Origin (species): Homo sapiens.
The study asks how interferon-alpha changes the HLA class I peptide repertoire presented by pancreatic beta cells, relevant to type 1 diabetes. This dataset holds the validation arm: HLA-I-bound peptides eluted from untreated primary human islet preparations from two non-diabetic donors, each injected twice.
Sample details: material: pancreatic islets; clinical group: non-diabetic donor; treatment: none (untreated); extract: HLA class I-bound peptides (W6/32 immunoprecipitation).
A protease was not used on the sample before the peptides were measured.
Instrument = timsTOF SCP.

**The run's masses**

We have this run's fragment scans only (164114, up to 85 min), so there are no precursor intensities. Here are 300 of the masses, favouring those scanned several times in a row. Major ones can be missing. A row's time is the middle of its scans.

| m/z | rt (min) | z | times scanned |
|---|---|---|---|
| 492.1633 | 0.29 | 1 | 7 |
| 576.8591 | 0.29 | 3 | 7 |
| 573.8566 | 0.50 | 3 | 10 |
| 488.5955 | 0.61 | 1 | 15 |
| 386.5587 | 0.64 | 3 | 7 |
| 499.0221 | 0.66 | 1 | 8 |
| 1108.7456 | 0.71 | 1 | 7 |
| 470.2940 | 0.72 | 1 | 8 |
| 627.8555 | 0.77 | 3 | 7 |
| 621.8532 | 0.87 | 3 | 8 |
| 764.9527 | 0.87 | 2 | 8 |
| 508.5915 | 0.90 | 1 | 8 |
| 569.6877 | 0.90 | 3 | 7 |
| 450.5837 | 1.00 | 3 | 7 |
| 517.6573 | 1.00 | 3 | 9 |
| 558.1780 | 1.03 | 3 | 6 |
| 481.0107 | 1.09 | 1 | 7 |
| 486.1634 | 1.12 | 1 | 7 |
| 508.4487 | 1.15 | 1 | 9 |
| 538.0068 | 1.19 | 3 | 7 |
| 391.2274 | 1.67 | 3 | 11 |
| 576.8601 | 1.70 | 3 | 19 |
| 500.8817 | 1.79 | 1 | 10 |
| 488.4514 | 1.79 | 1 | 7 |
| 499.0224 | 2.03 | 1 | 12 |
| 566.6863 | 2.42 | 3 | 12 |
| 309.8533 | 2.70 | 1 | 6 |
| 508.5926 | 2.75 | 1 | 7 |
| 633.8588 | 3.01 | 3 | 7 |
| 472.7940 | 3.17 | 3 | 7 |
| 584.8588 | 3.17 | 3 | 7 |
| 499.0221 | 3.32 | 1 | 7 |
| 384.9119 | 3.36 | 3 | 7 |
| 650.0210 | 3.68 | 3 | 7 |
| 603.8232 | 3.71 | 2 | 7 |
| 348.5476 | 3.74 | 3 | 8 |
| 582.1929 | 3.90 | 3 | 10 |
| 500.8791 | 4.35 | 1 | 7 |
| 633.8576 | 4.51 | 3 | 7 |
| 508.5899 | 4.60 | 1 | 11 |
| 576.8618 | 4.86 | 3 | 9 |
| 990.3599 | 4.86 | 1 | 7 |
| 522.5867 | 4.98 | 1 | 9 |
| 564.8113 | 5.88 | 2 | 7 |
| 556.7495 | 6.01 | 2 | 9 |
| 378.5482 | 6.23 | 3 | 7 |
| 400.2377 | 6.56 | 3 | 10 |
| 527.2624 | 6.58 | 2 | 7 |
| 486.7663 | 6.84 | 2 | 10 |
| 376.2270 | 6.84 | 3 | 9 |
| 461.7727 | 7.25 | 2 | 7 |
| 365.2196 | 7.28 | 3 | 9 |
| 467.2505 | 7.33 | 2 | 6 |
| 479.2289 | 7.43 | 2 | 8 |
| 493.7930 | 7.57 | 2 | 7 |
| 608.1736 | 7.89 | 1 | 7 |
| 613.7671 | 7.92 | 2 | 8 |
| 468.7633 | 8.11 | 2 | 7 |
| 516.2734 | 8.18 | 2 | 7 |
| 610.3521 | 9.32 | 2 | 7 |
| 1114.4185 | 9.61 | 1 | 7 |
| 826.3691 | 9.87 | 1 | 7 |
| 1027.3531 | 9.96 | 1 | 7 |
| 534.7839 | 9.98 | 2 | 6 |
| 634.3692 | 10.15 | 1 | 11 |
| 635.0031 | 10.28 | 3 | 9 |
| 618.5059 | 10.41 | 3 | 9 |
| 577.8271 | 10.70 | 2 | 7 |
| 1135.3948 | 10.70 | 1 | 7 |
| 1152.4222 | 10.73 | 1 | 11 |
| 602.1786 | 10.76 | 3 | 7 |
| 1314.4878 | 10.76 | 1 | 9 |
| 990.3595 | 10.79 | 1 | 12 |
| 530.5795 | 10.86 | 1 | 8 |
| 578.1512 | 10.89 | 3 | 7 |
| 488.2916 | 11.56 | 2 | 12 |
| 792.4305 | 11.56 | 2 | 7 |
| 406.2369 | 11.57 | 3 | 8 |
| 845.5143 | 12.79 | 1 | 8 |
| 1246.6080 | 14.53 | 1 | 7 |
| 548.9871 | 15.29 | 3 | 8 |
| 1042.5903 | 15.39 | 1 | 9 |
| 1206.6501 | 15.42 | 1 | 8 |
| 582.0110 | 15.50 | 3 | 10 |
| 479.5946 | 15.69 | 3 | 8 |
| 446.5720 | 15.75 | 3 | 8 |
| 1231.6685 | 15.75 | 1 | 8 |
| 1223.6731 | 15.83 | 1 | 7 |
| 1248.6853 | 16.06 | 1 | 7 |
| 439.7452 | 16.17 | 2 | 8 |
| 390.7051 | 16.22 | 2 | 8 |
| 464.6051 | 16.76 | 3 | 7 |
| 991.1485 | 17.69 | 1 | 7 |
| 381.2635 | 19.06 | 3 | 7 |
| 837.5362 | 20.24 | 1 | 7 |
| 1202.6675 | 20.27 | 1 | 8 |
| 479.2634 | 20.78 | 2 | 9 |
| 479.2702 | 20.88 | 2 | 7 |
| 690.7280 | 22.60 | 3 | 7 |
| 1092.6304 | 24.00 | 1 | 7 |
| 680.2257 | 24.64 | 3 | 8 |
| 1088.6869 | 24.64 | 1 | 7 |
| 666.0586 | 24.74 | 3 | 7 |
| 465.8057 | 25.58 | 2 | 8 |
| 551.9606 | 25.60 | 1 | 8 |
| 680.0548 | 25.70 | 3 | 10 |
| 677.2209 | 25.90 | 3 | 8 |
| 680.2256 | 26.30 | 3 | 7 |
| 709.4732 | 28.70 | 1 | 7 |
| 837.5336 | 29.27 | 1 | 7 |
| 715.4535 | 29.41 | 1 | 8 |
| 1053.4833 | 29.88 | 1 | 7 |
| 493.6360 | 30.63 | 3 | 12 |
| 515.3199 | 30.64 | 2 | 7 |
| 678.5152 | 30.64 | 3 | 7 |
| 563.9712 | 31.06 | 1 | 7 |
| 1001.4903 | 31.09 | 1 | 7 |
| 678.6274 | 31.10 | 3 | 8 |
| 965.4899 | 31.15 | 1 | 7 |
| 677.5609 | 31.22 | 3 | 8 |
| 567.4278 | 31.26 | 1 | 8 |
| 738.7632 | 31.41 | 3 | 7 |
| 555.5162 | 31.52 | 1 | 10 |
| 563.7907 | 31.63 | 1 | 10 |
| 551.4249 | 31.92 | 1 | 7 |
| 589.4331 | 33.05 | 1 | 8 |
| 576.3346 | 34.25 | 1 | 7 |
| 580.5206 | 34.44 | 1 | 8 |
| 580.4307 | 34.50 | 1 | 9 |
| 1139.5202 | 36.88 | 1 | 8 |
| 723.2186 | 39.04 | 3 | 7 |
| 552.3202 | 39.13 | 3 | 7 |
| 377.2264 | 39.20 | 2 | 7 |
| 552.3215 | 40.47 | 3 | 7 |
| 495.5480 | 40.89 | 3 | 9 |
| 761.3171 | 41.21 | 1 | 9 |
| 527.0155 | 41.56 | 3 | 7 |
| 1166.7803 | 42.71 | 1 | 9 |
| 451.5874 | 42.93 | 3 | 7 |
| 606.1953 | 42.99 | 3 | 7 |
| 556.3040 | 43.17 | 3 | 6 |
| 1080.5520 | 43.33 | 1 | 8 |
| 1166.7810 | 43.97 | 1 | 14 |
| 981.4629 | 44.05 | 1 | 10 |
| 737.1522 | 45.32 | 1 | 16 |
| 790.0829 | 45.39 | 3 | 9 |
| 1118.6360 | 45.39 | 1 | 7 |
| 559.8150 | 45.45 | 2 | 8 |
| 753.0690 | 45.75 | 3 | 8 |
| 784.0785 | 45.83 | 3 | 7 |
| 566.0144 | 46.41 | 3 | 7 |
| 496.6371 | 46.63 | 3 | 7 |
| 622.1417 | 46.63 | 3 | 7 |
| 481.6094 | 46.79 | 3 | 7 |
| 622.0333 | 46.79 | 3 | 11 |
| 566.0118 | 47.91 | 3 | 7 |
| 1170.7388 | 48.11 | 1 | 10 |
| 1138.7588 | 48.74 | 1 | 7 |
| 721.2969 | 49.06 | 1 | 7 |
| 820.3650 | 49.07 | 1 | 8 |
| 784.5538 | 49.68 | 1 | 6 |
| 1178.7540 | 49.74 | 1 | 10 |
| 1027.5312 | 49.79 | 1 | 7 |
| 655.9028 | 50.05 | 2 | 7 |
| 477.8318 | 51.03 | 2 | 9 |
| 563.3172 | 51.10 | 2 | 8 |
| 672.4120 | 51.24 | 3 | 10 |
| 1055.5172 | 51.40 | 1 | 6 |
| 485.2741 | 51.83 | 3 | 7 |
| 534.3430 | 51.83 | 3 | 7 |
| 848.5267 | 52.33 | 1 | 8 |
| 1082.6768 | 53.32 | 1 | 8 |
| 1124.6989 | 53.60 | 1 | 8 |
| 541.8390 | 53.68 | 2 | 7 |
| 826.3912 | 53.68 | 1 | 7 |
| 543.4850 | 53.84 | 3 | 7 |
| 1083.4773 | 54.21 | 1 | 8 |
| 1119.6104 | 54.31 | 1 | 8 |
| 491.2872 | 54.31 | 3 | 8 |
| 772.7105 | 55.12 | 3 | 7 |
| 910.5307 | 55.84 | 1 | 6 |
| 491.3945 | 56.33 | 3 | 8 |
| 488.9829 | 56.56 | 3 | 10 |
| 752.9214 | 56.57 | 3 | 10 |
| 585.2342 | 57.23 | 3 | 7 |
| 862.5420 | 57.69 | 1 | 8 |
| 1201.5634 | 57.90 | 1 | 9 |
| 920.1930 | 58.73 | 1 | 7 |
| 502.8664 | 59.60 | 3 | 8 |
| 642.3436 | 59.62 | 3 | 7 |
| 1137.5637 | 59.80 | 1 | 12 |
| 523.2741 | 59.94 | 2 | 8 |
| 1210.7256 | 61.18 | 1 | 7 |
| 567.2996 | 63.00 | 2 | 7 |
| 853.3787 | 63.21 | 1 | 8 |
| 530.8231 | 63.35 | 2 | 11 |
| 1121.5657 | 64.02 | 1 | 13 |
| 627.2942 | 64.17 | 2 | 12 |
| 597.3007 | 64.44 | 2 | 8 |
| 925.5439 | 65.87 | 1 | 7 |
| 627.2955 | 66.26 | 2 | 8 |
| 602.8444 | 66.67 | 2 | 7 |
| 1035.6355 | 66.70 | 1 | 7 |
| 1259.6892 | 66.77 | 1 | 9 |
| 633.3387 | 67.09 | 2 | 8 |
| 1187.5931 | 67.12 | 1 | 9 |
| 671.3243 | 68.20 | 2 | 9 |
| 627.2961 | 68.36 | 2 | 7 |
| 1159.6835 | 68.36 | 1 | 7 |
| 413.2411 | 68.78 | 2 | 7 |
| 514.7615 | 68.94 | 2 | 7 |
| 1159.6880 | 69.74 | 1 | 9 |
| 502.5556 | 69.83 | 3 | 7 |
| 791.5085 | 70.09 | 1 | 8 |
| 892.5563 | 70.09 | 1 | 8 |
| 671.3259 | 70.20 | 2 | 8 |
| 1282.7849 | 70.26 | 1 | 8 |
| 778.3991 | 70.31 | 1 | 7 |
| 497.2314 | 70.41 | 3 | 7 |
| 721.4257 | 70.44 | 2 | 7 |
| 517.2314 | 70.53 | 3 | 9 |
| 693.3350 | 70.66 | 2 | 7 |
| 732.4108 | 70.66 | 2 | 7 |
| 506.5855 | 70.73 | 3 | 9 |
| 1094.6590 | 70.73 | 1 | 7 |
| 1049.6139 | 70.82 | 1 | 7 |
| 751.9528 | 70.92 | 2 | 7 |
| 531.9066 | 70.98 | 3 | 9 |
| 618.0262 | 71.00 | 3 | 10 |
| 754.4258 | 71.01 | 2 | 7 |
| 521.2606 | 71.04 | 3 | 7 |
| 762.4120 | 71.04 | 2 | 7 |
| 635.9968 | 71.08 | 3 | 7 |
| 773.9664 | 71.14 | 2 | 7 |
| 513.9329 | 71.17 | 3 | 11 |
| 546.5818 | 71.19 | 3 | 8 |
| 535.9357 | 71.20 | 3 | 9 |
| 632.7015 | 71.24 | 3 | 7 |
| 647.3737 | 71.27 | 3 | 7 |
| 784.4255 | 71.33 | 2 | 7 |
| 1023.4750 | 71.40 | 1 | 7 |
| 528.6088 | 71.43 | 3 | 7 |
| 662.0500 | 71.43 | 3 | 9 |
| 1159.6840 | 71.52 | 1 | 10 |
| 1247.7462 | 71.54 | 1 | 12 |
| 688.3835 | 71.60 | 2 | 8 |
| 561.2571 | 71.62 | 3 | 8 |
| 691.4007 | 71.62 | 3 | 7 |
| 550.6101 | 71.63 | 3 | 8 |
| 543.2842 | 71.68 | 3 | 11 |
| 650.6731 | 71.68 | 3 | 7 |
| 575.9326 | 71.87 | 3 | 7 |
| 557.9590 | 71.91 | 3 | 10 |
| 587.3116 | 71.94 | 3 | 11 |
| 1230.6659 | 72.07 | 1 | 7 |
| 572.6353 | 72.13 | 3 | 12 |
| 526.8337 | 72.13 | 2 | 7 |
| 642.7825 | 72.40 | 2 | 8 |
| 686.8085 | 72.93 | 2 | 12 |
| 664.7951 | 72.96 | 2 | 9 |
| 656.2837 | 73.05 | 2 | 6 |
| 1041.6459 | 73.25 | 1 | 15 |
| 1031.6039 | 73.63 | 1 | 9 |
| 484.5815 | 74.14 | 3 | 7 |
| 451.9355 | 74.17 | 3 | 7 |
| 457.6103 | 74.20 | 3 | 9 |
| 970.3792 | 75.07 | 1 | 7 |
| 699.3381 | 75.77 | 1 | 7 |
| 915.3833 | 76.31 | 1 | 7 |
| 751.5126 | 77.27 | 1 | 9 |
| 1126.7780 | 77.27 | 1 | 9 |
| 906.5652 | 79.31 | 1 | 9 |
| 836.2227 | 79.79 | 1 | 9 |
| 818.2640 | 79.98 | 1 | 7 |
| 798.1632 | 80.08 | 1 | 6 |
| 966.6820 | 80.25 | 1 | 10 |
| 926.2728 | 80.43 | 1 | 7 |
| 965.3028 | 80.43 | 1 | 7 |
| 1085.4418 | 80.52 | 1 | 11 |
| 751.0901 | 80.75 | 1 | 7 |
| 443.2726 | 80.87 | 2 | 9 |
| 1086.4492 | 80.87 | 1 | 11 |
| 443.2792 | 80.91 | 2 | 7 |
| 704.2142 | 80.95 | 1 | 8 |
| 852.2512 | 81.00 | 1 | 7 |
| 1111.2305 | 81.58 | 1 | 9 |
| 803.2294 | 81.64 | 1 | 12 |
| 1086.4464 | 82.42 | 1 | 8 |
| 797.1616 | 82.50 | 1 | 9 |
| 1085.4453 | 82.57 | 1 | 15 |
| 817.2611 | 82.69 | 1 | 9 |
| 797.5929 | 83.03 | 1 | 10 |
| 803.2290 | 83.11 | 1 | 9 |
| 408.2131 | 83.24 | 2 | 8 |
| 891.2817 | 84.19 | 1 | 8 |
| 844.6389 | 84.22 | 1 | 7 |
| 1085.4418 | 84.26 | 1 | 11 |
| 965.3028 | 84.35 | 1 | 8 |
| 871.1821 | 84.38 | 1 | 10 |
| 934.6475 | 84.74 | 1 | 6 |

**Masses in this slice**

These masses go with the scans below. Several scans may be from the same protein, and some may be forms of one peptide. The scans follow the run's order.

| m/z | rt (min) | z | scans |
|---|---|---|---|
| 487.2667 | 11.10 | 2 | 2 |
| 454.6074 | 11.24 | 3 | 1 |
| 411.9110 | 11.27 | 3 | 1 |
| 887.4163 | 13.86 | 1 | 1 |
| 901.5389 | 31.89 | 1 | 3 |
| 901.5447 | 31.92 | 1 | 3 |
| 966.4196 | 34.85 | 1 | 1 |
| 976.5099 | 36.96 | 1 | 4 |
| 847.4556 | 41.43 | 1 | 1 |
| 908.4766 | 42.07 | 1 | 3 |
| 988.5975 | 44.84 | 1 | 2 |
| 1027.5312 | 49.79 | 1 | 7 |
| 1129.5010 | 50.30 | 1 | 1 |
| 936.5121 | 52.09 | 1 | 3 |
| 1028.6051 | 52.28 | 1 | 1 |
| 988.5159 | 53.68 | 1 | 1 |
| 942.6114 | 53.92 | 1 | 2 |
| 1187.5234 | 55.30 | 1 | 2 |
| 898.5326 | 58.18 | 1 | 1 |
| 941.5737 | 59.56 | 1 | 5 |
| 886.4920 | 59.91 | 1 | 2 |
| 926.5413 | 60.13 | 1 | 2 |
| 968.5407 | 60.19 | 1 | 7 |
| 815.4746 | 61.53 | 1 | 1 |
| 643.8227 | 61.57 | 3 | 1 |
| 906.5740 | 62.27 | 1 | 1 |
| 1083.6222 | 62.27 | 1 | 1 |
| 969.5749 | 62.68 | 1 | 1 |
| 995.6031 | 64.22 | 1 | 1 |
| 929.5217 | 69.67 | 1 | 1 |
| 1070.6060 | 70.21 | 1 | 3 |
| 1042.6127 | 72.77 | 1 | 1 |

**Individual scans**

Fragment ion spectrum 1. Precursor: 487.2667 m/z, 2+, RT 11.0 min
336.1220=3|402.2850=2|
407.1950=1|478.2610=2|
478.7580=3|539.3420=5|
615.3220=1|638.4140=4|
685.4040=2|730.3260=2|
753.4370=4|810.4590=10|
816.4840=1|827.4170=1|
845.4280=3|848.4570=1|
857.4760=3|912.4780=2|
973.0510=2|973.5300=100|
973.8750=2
Top candidate: YGDVHRVK (99%)
From: Polypyrimidine tract-binding protein 3 (PTBP3, O95758)
What each peak is: 336.1220 b3, 402.2850 y3, 478.2610 p-H2O²⁺, 539.3420 y4, 638.4140 y5, 753.4370 y6, 810.4590 y7, 827.4170 b7, 973.5300 p

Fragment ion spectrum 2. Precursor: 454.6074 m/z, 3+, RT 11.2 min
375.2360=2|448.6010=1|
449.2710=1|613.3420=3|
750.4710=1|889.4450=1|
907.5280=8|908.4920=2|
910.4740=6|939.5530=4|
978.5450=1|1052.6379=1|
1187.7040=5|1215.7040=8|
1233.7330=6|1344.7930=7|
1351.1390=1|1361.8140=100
Top candidate: RVKGGDGIRIYK (90%)
From: LIM and cysteine-rich domains protein 1 (LMCD1, Q9NZU5)
What each peak is: 375.2360 y6²⁺, 448.6010 p-H2O³⁺, 613.3420 b6, 939.5530 b9, 978.5450 y9, 1052.6379 b10, 1187.7040 y11-H2O, 1215.7040 b11, 1361.8140 p

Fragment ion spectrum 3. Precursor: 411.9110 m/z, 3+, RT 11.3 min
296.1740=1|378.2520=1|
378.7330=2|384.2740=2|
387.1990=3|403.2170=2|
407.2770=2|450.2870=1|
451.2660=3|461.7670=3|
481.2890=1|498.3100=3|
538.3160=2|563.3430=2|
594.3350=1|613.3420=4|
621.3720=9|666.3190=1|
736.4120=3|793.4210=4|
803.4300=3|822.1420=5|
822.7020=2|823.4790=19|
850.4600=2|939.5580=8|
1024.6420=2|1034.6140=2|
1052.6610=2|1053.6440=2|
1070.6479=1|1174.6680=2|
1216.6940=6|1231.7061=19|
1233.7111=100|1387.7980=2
Against scan 2, this peptide measures about 128.09 Da lighter. The peaks in common include that scan's b6, b9 and b10. Shifted by that mass: that scan's y9 to 850.4600 (y8 here).
Top candidate: RVKGGDGIRIY (99%)
From: LIM and cysteine-rich domains protein 1 (LMCD1, Q9NZU5)
What each peak is: 384.2740 b3, 451.2660 y3, 461.7670 b9-NH3²⁺, 481.2890 b5-NH3, 498.3100 b5, 613.3420 b6, 621.3720 y5, 736.4120 y6, 793.4210 y7, 850.4600 y8, 939.5580 b9, 1024.6420 a10, 1034.6140 b10-H2O, 1052.6610 b10, 1233.7111 p

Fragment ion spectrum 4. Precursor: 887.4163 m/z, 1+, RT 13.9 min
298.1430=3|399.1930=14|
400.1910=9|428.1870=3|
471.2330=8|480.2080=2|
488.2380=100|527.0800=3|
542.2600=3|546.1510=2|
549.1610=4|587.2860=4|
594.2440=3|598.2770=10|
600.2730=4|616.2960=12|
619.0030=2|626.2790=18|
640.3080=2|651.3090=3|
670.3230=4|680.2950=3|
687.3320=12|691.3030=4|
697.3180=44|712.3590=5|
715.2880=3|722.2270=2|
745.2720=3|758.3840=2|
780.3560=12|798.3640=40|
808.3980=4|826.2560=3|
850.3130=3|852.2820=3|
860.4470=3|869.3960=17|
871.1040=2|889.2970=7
Top candidate: AEAQPEATA (98%)
From: Stalled ribosome sensor GCN1 (GCN1, Q92616)
What each peak is: 298.1430 PEA internal, 399.1930 PEAT internal, 480.2080 b5-NH3, 488.2380 y5, 598.2770 y6-H2O, 616.2960 y6, 626.2790 b6, 680.2950 b7-NH3, 687.3320 y7, 697.3180 b7, 780.3560 b8-H2O, 798.3640 b8, 869.3960 p-H2O

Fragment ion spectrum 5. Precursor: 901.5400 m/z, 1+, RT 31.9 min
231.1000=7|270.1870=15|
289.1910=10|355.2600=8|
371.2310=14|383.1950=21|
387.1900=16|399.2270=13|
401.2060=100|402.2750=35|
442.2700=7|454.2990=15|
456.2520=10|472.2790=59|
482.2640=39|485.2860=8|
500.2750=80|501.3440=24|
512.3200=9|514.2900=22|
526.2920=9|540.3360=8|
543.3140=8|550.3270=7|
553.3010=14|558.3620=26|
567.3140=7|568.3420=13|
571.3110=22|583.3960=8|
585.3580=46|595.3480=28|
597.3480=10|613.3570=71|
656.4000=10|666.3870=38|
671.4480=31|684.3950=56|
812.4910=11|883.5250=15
Top candidate: TEIGVLAKA (99%)
From: GTP:AMP phosphotransferase AK3, mitochondrial (AK3, Q9UIJ7)
What each peak is: 231.1000 b2, 270.1870 IGV internal, 289.1910 y3, 383.1950 b4-H2O, 399.2270 EIGV internal, 401.2060 b4, 402.2750 y4, 472.2790 a5, 482.2640 b5-H2O, 500.2750 b5, 501.3440 y5, 558.3620 y6, 585.3580 a6, 595.3480 b6-H2O, 613.3570 b6, 656.4000 a7, 666.3870 b7-H2O, 671.4480 y7, 684.3950 b7, 812.4910 b8, 883.5250 p-H2O

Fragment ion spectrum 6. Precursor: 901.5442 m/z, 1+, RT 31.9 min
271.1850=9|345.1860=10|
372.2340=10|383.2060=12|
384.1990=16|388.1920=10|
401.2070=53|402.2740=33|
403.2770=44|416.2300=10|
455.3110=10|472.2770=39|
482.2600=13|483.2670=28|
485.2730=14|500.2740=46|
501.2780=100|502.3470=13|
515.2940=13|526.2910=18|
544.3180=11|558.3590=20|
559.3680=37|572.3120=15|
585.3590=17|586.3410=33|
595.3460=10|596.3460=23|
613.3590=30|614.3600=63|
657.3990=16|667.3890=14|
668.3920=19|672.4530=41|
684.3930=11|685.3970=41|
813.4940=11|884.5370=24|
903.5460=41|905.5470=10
Same precursor as scan 5 and at about the same time. The peaks in common include that scan's b4, b5, b6, b7, y4 and y6.
Top candidate: TEIGVLAKA (99%)
From: GTP:AMP phosphotransferase AK3, mitochondrial (AK3, Q9UIJ7)
What each peak is: 401.2070 b4, 402.2740 y4, 472.2770 a5, 482.2600 b5-H2O, 500.2740 b5, 558.3590 y6, 585.3590 a6, 595.3460 b6-H2O, 613.3590 b6, 684.3930 b7

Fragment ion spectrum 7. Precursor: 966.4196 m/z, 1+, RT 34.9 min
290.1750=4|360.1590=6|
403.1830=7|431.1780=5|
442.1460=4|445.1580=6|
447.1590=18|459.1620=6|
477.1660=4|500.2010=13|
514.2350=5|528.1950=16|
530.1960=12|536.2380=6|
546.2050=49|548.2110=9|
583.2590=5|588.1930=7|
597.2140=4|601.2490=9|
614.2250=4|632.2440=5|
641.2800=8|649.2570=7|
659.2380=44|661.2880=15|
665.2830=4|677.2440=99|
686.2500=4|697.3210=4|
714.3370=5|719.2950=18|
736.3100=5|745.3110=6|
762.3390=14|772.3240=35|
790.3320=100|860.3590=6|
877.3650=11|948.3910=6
Top candidate: TEAEDMISA (99%)
From: Tyrosine-protein kinase BAZ1B (BAZ1B, Q9UIG0)
What each peak is: 290.1750 y3, 360.1590 DMI internal, 403.1830 a4, 431.1780 b4, 445.1580 EAED internal, 447.1590 AEDM internal, 528.1950 b5-H2O, 536.2380 y5, 546.2050 b5, 649.2570 a6, 659.2380 b6-H2O, 665.2830 y6, 677.2440 b6, 736.3100 y7, 762.3390 a7, 772.3240 b7-H2O, 790.3320 b7, 877.3650 b8, 948.3910 p-H2O

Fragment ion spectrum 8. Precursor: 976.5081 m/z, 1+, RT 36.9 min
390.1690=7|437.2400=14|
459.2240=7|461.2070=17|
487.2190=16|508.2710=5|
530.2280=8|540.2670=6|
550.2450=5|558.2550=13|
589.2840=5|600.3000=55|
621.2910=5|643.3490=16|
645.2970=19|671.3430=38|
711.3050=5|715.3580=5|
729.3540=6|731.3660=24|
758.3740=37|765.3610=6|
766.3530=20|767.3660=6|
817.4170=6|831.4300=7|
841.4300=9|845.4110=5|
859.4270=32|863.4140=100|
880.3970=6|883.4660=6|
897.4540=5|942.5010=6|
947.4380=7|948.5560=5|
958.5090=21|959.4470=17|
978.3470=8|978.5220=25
Top candidate: LPPEYASTV (99%)
From: Transcription initiation factor TFIID subunit 7 (TAF7, Q15545)
What each peak is: 390.1690 PEY internal, 437.2400 b4, 461.2070 PEYA internal, 487.2190 PPEY internal, 540.2670 y5, 558.2550 PPEYA internal, 600.3000 b5, 643.3490 a6, 645.2970 PPEYAS internal, 671.3430 b6, 758.3740 b7, 766.3530 y7, 767.3660 y7 M+1, 831.4300 a8, 845.4110 y8-H2O, 859.4270 b8, 863.4140 y8

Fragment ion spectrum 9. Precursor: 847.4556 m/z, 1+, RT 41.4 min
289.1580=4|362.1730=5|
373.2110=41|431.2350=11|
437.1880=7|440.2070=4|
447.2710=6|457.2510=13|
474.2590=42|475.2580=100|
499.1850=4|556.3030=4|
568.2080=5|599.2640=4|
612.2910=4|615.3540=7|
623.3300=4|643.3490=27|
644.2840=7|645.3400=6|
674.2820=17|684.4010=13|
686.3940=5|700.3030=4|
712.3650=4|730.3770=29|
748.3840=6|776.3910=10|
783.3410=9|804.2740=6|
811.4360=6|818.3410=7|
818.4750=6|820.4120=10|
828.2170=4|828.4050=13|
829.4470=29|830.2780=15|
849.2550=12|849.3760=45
Top candidate: YPITPASV (98%)
From: Rho guanine nucleotide exchange factor 5 (ARHGEF5, Q12774)
What each peak is: 373.2110 y4, 457.2510 b4-H2O, 474.2590 y5, 475.2580 b4, 615.3540 a6, 643.3490 b6, 684.4010 y7, 712.3650 b7-H2O, 730.3770 b7, 829.4470 p-H2O

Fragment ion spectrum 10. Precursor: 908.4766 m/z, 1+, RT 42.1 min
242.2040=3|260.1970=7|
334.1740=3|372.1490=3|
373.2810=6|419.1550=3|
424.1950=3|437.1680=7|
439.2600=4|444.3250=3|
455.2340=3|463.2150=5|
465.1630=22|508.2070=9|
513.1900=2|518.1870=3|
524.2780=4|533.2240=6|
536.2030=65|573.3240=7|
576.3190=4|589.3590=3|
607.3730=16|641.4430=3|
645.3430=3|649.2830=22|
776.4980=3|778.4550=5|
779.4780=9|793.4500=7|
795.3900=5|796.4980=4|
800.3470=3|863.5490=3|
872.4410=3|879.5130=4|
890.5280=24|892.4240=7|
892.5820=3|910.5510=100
Top candidate: DADYAIKI (99%)
From: Splicing factor 3B subunit 4 (SF3B4, Q15427)
What each peak is: 260.1970 y2, 373.2810 y3, 437.1680 a4, 444.3250 y4, 463.2150 DYAI internal, 465.1630 b4, 508.2070 a5, 518.1870 b5-H2O, 536.2030 b5, 607.3730 y5, 649.2830 b6, 793.4500 y7

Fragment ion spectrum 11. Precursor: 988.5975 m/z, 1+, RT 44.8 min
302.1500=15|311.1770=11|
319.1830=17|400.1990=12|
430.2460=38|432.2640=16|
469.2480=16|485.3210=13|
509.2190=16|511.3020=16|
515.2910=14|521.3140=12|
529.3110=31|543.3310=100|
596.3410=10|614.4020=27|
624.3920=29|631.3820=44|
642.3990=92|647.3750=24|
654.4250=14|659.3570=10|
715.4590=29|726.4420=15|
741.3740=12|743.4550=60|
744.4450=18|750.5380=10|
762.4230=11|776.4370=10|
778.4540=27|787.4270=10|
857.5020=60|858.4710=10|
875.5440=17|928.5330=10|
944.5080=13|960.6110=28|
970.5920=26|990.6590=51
Top candidate: LPFGKVTNL (90%) / LPFGKVTNI (10%)
These differ only by I and L, which have the same mass.
From: Polypyrimidine tract-binding protein 3 (PTBP3, O95758) (or a close relative)
What each peak is, assuming the first: 302.1500 PFG internal, 430.2460 PFGK internal, 432.2640 FGKV internal, 529.3110 PFGKV internal, 543.3310 b5, 614.4020 a6, 624.3920 b6-H2O, 631.3820 y6, 642.3990 b6, 715.4590 a7, 726.4420 b7-NH3, 743.4550 b7, 778.4540 y7, 857.5020 b8, 858.4710 y8-NH3, 970.5920 p-H2O

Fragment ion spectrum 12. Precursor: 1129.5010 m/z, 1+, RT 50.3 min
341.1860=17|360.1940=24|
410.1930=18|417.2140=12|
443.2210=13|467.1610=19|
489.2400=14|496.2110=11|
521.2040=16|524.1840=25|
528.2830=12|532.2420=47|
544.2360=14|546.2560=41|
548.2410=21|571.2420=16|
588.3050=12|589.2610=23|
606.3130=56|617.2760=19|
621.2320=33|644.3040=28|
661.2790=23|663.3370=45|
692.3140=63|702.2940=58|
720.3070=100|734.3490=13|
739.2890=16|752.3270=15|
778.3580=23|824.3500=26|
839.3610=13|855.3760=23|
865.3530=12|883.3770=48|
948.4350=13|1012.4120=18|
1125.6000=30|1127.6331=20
Top candidate: GMYDGPVYEV (99%)
From: Dihydropyrimidinase-related protein 1 (CRMP1, Q14194)
What each peak is: 360.1940 PVY internal, 410.1930 y3, 417.2140 GPVY internal, 467.1610 b4, 489.2400 PVYE internal, 524.1840 b5, 588.3050 y5-H2O, 606.3130 y5, 621.2320 b6, 663.3370 y6, 692.3140 a7, 702.2940 b7-H2O, 720.3070 b7, 778.3580 y7, 855.3760 a8, 865.3530 b8-H2O, 883.3770 b8, 1012.4120 b9

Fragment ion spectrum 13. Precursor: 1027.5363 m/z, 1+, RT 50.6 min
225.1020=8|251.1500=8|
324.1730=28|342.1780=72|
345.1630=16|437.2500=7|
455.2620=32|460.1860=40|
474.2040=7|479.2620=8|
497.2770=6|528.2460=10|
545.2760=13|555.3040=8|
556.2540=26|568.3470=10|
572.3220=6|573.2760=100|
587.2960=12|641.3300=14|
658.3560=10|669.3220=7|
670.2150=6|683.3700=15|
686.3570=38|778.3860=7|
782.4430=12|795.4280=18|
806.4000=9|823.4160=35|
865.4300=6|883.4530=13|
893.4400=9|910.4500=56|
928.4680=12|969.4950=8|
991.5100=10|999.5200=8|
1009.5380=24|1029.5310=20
Top candidate: NMVDIIHSV (99%)
From: Propionyl-CoA carboxylase beta chain, mitochondrial (PCCB, P05166)
What each peak is: 225.1020 HS internal, 251.1500 IH internal, 324.1730 y3-H2O, 342.1780 y3, 345.1630 b3, 437.2500 y4-H2O, 455.2620 y4, 460.1860 b4, 479.2620 DIIH internal, 545.2760 a5, 568.3470 y5, 573.2760 b5, 658.3560 a6, 683.3700 y6, 686.3570 b6, 782.4430 y7, 795.4280 a7, 823.4160 b7, 910.4500 b8

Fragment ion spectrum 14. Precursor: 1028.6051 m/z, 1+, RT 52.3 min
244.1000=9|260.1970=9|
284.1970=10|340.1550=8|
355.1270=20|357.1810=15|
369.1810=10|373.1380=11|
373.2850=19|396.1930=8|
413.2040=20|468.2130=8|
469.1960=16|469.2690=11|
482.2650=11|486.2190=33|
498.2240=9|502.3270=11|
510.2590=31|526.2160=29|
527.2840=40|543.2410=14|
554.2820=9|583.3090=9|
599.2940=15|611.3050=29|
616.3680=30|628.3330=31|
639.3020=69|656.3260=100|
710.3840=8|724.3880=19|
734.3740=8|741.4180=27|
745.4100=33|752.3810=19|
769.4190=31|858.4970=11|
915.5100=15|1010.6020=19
Top candidate: GLLENELKL (99%)
From: LIM and cysteine-rich domains protein 1 (LMCD1, Q9NZU5)
What each peak is: 260.1970 y2, 284.1970 b3, 355.1270 ENE-H2O internal, 357.1810 LEN internal, 373.1380 ENE internal, 373.2850 y3, 486.2190 LENE internal, 502.3270 y4, 510.2590 b5-NH3, 527.2840 b5, 616.3680 y5, 628.3330 a6, 639.3020 b6-NH3, 656.3260 b6, 741.4180 a7, 745.4100 y6, 752.3810 b7-NH3, 769.4190 b7, 858.4970 y7, 1010.6020 p-H2O

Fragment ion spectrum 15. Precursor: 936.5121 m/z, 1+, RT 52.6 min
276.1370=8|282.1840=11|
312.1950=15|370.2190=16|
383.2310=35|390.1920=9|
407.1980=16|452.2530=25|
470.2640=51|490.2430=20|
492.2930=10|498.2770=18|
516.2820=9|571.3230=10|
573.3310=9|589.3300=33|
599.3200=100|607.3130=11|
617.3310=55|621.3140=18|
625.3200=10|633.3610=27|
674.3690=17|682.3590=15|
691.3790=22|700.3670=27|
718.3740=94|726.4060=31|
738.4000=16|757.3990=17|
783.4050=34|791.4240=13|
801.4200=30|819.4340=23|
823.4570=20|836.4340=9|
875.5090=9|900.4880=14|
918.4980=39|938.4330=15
Top candidate: TPLASFTTV (99%)
From: Bromodomain-containing protein 8 (BRD8, Q9H0E9)
What each peak is: 282.1840 PLA internal, 312.1950 b3, 383.2310 b4, 407.1980 ASFT internal, 452.2530 b5-H2O, 470.2640 b5, 516.2820 PLASF internal, 589.3300 a6, 599.3200 b6-H2O, 607.3130 y6-H2O, 617.3310 b6, 625.3200 y6, 700.3670 b7-H2O, 718.3740 b7, 738.4000 y7, 791.4240 a8, 801.4200 b8-H2O, 819.4340 b8, 918.4980 p-H2O

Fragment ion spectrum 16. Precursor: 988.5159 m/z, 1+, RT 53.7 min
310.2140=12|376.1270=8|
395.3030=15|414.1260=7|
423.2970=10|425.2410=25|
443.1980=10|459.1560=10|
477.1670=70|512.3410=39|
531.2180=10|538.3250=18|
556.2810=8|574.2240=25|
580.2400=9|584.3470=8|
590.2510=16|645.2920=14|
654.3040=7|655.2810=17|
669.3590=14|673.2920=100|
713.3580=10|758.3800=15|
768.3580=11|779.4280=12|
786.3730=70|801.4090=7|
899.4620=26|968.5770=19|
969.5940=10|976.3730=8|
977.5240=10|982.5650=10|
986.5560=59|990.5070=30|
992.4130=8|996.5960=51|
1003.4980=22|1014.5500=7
Top candidate: TEMDPVIIA (95%)
From: Signal recognition particle subunit SRP54 (SRP54, P61011)
What each peak is: 310.2140 PVI internal, 423.2970 PVII internal, 425.2410 DPVI internal, 443.1980 MDPV internal, 459.1560 b4-H2O, 477.1670 b4, 512.3410 y5, 574.2240 b5, 645.2920 a6, 655.2810 b6-H2O, 673.2920 b6, 758.3800 a7, 768.3580 b7-H2O, 786.3730 b7, 899.4620 b8

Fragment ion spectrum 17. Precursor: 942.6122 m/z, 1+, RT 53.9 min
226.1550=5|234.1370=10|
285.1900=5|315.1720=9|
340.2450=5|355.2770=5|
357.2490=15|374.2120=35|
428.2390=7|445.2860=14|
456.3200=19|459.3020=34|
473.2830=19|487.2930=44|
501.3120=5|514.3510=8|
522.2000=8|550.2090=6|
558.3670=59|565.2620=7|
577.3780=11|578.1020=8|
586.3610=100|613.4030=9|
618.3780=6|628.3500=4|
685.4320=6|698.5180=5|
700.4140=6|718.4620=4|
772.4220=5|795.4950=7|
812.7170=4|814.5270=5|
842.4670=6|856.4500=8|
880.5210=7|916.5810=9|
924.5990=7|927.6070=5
Top candidate: LPYLVPKL (90%)
From: Stalled ribosome sensor GCN1 (GCN1, Q92616)
What each peak is: 226.1550 PK internal, 357.2490 y3, 374.2120 b3, 456.3200 y4, 459.3020 a4, 473.2830 PYLV internal, 487.2930 b4, 558.3670 a5, 586.3610 b5, 924.5990 p-H2O

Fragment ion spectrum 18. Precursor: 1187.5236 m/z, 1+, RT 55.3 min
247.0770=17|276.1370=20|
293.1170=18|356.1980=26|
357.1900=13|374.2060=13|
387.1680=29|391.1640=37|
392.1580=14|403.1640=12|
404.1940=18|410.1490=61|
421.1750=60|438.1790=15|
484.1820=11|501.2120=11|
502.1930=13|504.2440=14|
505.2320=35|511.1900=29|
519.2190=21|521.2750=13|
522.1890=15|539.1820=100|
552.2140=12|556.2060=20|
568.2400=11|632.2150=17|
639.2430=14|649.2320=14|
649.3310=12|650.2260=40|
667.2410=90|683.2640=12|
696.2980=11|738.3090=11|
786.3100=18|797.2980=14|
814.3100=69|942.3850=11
Top candidate: DMYEQFQNI (99%)
From: Signal recognition particle subunit SRP54 (SRP54, P61011)
What each peak is: 247.0770 b2, 276.1370 QF internal, 293.1170 YE internal, 356.1980 y3-H2O, 374.2060 y3, 403.1640 YEQ-H2O internal, 404.1940 QFQ internal, 410.1490 b3, 421.1750 YEQ internal, 504.2440 y4-NH3, 511.1900 a4, 521.2750 y4, 539.1820 b4, 552.2140 MYEQ internal, 568.2400 YEQF internal, 639.2430 a5, 649.2320 b5-H2O, 649.3310 y5, 650.2260 b5-NH3, 667.2410 b5, 786.3100 a6, 797.2980 b6-NH3, 814.3100 b6, 942.3850 b7

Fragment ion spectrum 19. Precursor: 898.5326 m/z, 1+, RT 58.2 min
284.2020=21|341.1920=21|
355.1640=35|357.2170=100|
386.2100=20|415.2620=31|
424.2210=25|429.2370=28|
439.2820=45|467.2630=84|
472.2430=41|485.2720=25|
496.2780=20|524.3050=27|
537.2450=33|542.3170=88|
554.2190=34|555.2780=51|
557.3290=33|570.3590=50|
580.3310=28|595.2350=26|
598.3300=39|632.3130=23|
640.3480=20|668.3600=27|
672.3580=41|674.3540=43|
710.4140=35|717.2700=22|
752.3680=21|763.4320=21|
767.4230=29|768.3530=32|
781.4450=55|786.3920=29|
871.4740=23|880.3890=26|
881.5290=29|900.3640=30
Top candidate: LLSLDPAAV (99%)
From: DNA-dependent protein kinase catalytic subunit (PRKDC, P78527)
What each peak is: 355.1640 DPAA internal, 357.2170 y4, 429.2370 LSLD internal, 472.2430 y5, 524.3050 b5-H2O, 542.3170 b5, 672.3580 y7, 710.4140 b7, 763.4320 b8-H2O, 767.4230 y8-H2O, 781.4450 b8

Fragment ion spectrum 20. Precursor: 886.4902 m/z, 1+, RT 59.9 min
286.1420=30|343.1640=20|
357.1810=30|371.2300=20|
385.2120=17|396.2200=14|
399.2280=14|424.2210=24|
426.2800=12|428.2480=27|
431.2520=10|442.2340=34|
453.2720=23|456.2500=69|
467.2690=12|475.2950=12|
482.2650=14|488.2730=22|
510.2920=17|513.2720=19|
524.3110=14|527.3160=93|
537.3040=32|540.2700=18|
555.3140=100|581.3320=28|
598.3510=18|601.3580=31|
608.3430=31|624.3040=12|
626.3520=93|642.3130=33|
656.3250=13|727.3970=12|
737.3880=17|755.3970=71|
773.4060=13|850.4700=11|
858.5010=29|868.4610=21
Top candidate: GLDIGVAEI (95%)
From: Zinc finger protein 318 (ZNF318, Q5VUA4)
What each peak is: 286.1420 b3, 357.1810 GVAE internal, 371.2300 a4, 385.2120 DIGV internal, 399.2280 b4, 428.2480 a5, 431.2520 y4, 456.2500 b5, 488.2730 y5, 527.3160 a6, 537.3040 b6-H2O, 555.3140 b6, 598.3510 a7, 601.3580 y6, 608.3430 b7-H2O, 626.3520 b7, 727.3970 a8, 737.3880 b8-H2O, 755.3970 b8

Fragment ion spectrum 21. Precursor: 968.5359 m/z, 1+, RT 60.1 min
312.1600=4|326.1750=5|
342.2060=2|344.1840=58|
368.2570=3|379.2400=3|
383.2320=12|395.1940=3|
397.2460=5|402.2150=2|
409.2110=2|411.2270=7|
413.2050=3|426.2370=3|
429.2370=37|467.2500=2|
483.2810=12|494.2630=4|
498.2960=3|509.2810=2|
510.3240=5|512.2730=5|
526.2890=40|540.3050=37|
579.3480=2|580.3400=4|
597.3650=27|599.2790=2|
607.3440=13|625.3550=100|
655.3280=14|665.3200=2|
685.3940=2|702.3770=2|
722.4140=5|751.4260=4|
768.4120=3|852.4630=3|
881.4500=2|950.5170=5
Top candidate: SLLDPVPEV (99%)
From: Stalled ribosome sensor GCN1 (GCN1, Q92616)
What each peak is: 312.1600 DPV internal, 326.1750 y3-H2O, 342.2060 LLD internal, 344.1840 y3, 409.2110 DPVP internal, 411.2270 b4-H2O, 429.2370 b4, 498.2960 a5, 526.2890 b5, 540.3050 y5, 597.3650 a6, 607.3440 b6-H2O, 625.3550 b6, 655.3280 y6, 722.4140 b7, 768.4120 y7, 950.5170 p-H2O

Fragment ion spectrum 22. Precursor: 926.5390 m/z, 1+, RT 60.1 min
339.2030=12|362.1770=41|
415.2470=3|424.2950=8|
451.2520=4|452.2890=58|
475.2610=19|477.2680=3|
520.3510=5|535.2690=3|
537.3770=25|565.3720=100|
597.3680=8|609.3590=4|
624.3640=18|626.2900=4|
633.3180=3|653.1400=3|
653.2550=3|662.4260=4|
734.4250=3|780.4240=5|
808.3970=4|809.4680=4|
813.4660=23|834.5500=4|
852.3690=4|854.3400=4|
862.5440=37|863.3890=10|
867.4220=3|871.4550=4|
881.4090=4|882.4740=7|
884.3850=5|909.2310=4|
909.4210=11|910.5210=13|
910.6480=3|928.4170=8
Top candidate: LPAGILPM(+15.99)V (99%)
From: Double-stranded RNA-binding protein Staufen homolog 1 (STAU1, O95793)
What each peak is: 339.2030 b4, 362.1770 y3, 424.2950 a5, 452.2890 b5, 475.2610 y4, 537.3770 a6, 565.3720 b6, 662.4260 b7, 809.4680 b8, 813.4660 y8, 862.5440 p-CH4SO

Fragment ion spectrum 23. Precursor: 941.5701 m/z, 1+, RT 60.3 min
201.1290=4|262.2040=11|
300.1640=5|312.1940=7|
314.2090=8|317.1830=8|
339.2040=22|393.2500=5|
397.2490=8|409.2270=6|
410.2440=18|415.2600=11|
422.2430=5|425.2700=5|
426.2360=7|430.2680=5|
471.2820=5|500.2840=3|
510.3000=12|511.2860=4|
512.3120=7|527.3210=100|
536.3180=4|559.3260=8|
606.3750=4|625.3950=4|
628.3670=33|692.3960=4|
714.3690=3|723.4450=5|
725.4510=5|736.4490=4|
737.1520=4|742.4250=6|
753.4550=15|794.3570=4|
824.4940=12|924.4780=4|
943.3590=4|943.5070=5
Top candidate: SLITPLQAV (99%)
From: DNA-dependent protein kinase catalytic subunit (PRKDC, P78527)
What each peak is: 312.1940 ITP internal, 314.2090 b3, 317.1830 y3, 339.2040 PLQ internal, 397.2490 b4-H2O, 410.2440 PLQA internal, 415.2600 b4, 430.2680 y4, 510.3000 y5-NH3, 512.3120 b5, 527.3210 y5, 625.3950 b6, 628.3670 y6, 723.4450 y7-H2O, 725.4510 a7, 753.4550 b7, 824.4940 b8

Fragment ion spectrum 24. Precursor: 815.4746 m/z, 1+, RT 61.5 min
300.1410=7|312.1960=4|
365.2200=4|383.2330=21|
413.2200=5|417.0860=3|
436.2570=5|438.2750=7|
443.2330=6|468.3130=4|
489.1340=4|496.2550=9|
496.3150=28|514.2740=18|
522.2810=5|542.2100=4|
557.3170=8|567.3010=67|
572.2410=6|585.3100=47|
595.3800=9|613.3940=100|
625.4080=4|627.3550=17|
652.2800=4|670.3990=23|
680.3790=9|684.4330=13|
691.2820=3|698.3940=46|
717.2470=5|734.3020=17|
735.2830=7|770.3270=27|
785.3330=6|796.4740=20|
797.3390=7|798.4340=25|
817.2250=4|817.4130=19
Top candidate: MAPLTALV (99%)
From: DNA-dependent protein kinase catalytic subunit (PRKDC, P78527)
What each peak is: 300.1410 b3, 312.1960 PLT internal, 383.2330 APLT internal, 413.2200 b4, 496.2550 b5-H2O, 496.3150 PLTAL internal, 514.2740 b5, 557.3170 a6, 567.3010 b6-H2O, 585.3100 b6, 595.3800 y6-H2O, 613.3940 y6, 670.3990 a7, 680.3790 b7-H2O, 684.4330 y7, 698.3940 b7

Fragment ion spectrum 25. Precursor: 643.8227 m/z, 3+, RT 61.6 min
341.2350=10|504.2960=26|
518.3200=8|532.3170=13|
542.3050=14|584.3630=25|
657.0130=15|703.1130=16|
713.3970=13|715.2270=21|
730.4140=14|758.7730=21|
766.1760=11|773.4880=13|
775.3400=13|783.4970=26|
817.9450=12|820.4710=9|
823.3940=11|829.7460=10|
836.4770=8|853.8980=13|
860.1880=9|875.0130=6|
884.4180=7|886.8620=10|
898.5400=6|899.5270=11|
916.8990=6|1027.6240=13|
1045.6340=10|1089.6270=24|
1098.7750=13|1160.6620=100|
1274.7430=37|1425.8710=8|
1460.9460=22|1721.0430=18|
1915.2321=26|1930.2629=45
Top candidate: none found

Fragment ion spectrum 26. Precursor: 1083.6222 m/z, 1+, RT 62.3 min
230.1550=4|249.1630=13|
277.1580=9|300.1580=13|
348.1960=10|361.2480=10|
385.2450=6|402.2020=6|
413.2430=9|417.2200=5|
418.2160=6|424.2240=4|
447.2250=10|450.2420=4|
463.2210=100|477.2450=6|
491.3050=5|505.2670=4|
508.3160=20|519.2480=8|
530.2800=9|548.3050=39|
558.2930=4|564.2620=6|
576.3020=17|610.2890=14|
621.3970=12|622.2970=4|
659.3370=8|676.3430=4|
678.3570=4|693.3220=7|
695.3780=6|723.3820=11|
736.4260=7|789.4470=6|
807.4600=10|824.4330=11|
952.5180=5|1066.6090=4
Top candidate: YLADIFTKL (99%)
From: Zinc finger BED domain-containing protein 5 (ZBED5, Q49AG3)
What each peak is: 230.1550 TK internal, 249.1630 a2, 277.1580 b2, 300.1580 LAD internal, 348.1960 b3, 361.2480 y3, 413.2430 LADI internal, 447.2250 ADIF internal, 463.2210 b4, 491.3050 y4-NH3, 508.3160 y4, 548.3050 a5, 558.2930 b5-H2O, 576.3020 b5, 621.3970 y5, 695.3780 a6, 723.3820 b6, 736.4260 y6, 789.4470 y7-H2O, 807.4600 y7, 824.4330 b7, 952.5180 b8, 1066.6090 p-NH3

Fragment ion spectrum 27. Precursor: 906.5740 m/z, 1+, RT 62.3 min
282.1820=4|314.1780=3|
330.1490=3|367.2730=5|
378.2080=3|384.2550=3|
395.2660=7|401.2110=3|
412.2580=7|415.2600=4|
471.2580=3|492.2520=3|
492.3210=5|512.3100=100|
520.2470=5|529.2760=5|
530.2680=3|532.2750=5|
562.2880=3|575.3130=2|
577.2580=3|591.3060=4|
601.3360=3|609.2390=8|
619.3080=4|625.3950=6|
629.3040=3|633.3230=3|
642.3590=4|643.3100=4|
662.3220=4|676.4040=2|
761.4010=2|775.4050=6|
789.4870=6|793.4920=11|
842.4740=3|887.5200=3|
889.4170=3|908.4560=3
Top candidate: LPALPPSLV (99%)
From: Potassium channel subfamily K member 5 (KCNK5, O95279)
What each peak is: 282.1820 b3, 367.2730 a4, 395.2660 b4, 415.2600 y4, 492.3210 b5, 512.3100 y5, 625.3950 y6, 676.4040 b7, 789.4870 b8, 793.4920 y8

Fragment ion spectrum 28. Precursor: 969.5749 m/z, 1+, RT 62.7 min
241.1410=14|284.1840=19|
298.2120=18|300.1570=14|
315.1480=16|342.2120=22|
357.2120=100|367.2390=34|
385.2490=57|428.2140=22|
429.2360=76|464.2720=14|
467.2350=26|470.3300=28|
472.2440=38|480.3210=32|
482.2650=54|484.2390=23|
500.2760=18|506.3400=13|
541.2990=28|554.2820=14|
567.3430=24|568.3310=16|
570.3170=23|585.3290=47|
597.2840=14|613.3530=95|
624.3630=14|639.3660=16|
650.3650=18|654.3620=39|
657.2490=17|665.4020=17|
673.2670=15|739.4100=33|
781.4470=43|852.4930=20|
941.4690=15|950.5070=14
Relative to scan 19, this peptide measures about 71.04 Da heavier. Recurring here: scan 19's y4 and y5. Shifted by that mass: that scan's b5 to 613.3530 (b6 here), b7 to 781.4470 (b8 here), b8 to 852.4930 (b9 here).
Top candidate: ALLSLDPAAV (99%)
From: DNA-dependent protein kinase catalytic subunit (PRKDC, P78527)
What each peak is: 298.2120 b3, 357.2120 y4, 385.2490 b4, 429.2360 LSLD internal, 472.2440 y5, 480.3210 b5-H2O, 585.3290 y6, 613.3530 b6, 654.3620 y7-H2O, 781.4470 b8, 852.4930 b9

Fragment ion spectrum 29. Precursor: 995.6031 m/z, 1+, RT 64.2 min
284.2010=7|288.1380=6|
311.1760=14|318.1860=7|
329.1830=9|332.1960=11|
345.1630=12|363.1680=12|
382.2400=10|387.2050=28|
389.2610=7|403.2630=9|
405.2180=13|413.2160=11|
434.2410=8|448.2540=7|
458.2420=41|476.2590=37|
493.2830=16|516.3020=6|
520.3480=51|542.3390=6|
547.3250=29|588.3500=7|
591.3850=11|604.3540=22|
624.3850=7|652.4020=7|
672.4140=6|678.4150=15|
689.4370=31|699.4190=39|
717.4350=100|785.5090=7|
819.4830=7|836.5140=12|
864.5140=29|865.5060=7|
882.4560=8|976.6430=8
Top candidate: GLFSAKLFL (99%)
From: GTPase-activating protein and VPS9 domain-containing protein 1 (GAPVD1, Q14C86)
What each peak is: 318.1860 b3, 387.2050 b4-H2O, 389.2610 KLF internal, 405.2180 b4, 434.2410 FSAK internal, 448.2540 a5, 458.2420 b5-H2O, 476.2590 b5, 520.3480 y4, 591.3850 y5, 604.3540 b6, 678.4150 y6, 689.4370 a7, 699.4190 b7-H2O, 717.4350 b7, 836.5140 a8, 864.5140 b8, 865.5060 b8 M+1

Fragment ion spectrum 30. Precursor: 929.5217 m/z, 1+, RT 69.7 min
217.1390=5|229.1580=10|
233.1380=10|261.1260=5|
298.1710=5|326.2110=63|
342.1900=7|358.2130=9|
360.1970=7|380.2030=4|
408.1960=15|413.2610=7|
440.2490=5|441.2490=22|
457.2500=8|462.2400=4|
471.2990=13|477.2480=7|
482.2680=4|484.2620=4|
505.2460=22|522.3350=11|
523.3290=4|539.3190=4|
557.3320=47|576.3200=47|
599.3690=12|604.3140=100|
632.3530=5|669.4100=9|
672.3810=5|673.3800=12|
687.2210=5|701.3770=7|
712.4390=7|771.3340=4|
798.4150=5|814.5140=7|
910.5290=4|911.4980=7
Top candidate: YPFPVPPL (99%)
From: Double-stranded RNA-binding protein Staufen homolog 1 (STAU1, O95793)
What each peak is: 229.1580 y2, 233.1380 a2, 261.1260 b2, 326.2110 y3, 342.1900 PFP internal, 380.2030 a3, 408.1960 b3, 441.2490 PFPV internal, 477.2480 a4, 505.2460 b4, 522.3350 y5, 576.3200 a5, 604.3140 b5, 669.4100 y6, 673.3800 a6, 701.3770 b6, 798.4150 b7, 911.4980 p-H2O

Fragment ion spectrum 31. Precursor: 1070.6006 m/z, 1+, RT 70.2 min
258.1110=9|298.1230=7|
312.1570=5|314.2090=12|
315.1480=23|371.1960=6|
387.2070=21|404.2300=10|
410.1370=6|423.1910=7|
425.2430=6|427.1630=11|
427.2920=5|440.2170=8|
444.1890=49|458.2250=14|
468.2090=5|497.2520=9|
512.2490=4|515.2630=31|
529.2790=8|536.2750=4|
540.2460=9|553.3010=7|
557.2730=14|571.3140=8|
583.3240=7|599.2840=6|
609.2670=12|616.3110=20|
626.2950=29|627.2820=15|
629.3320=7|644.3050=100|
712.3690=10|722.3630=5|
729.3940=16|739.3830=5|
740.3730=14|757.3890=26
Top candidate: SLWQEIPVV (99%)
From: Rho guanine nucleotide exchange factor 5 (ARHGEF5, Q12774)
What each peak is: 258.1110 QE internal, 314.2090 y3, 315.1480 WQ internal, 371.1960 QEI internal, 387.2070 b3, 427.2920 y4, 444.1890 WQE internal, 497.2520 b4-H2O, 515.2630 b4, 557.2730 LWQE internal, 616.3110 a5, 626.2950 b5-H2O, 627.2820 b5-NH3, 644.3050 b5, 729.3940 a6, 739.3830 b6-H2O, 757.3890 b6

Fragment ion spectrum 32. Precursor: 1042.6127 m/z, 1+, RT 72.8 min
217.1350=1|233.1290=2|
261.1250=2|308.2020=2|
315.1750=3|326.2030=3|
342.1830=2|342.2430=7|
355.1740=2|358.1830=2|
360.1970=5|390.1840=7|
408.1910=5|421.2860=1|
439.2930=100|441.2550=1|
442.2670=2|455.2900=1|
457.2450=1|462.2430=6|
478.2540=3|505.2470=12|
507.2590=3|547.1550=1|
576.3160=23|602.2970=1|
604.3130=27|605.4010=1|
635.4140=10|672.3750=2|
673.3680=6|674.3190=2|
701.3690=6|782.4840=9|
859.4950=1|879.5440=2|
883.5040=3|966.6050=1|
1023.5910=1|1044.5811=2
Against scan 30, this peptide measures about 113.09 Da heavier. Recurring here: that scan's b2, b3, b4, b5 and b6. Moved by the same mass: that scan's y2 to 342.2430 (y3 here), y3 to 439.2930 (y4 here), y5 to 635.4140 (y6 here), y6 to 782.4840 (y7 here).
Top candidate: YPFPVPPLL (99%)
From: Double-stranded RNA-binding protein Staufen homolog 1 (STAU1, O95793)
What each peak is: 233.1290 a2, 261.1250 b2, 308.2020 PPL internal, 342.1830 PFP internal, 342.2430 y3, 408.1910 b3, 421.2860 y4-H2O, 439.2930 y4, 441.2550 PFPV internal, 505.2470 b4, 576.3160 a5, 604.3130 b5, 635.4140 y6, 673.3680 a6, 701.3690 b6, 782.4840 y7, 879.5440 y8

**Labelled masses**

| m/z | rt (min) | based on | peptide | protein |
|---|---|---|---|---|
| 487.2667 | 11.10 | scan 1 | YGDVHRVK | PTBP3 |
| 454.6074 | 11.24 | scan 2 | RVKGGDGIRIYK | LMCD1 |
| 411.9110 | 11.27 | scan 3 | RVKGGDGIRIY | LMCD1 |
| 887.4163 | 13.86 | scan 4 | AEAQPEATA | GCN1 |
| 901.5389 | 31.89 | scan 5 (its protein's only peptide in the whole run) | TEIGVLAKA | AK3 (rests on one peptide) |
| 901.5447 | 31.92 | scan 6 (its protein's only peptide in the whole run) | TEIGVLAKA | AK3 (rests on one peptide) |
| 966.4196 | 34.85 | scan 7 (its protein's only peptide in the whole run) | TEAEDMISA | BAZ1B (rests on one peptide) |
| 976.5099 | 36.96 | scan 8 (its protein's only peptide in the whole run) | LPPEYASTV | TAF7 (rests on one peptide) |
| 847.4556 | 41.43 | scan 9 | YPITPASV | ARHGEF5 |
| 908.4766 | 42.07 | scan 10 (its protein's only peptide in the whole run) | DADYAIKI | SF3B4 (rests on one peptide) |
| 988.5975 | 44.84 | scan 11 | LPFGKVTNL | PTBP3 (or a close relative) |
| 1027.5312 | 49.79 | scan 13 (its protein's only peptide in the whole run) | NMVDIIHSV | PCCB (rests on one peptide) |
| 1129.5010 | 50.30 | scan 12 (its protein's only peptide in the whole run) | GMYDGPVYEV | CRMP1 (rests on one peptide) |
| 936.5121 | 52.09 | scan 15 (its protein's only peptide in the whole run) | TPLASFTTV | BRD8 (rests on one peptide) |
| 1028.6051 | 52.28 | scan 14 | GLLENELKL | LMCD1 |
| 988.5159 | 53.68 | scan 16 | TEMDPVIIA | SRP54 |
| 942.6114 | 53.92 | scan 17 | LPYLVPKL | GCN1 |
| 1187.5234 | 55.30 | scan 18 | DMYEQFQNI | SRP54 |
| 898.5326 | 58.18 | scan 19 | LLSLDPAAV | PRKDC |
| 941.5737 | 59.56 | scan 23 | SLITPLQAV | PRKDC |
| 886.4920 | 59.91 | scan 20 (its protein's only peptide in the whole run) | GLDIGVAEI | ZNF318 (rests on one peptide) |
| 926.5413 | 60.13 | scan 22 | LPAGILPM(+15.99)V | STAU1 |
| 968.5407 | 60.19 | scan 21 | SLLDPVPEV | GCN1 |
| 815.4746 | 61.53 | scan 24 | MAPLTALV | PRKDC |
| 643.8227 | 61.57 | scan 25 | unassigned | - |
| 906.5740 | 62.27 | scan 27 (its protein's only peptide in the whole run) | LPALPPSLV | KCNK5 (rests on one peptide) |
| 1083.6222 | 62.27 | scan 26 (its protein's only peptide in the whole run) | YLADIFTKL | ZBED5 (rests on one peptide) |
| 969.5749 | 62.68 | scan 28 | ALLSLDPAAV | PRKDC |
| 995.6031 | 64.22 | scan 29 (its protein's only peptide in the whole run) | GLFSAKLFL | GAPVD1 (rests on one peptide) |
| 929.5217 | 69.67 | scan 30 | YPFPVPPL | STAU1 |
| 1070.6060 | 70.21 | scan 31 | SLWQEIPVV | ARHGEF5 |
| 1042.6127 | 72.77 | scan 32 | YPFPVPPLL | STAU1 |

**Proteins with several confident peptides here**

- Scans 1 and 11: 2 peptides of Polypyrimidine tract-binding protein 3 (PTBP3, O95758). These scans cover residues 80-88 and 382-389 of its 552 residues. 1 of the peptides could also come from a close relative.
- Scans 2, 3 and 14: 3 peptides of LIM and cysteine-rich domains protein 1 (LMCD1, Q9NZU5). These scans cover residues 84-95 and 173-181 of its 365 residues.
- Scans 4, 17 and 21: 3 peptides of Stalled ribosome sensor GCN1 (GCN1, Q92616). These scans cover residues 78-86, 1665-1673 and 2077-2084 of its 2671 residues.
- Scans 9 and 31: 2 peptides of Rho guanine nucleotide exchange factor 5 (ARHGEF5, Q12774). These scans cover residues 526-533 and 1151-1159 of its 1597 residues.
- Scans 16 and 18: 2 peptides of Signal recognition particle subunit SRP54 (SRP54, P61011). These scans cover residues 164-172 and 331-339 of its 504 residues.
- Scans 19, 23, 24 and 28: 4 peptides of DNA-dependent protein kinase catalytic subunit (PRKDC, P78527). These scans cover residues 2094-2101, 2789-2797 and 2867-2876 of its 4128 residues.
- Scans 22, 30 and 32: 3 peptides of Double-stranded RNA-binding protein Staufen homolog 1 (STAU1, O95793). These scans cover residues 118-126 and 413-421 of its 577 residues.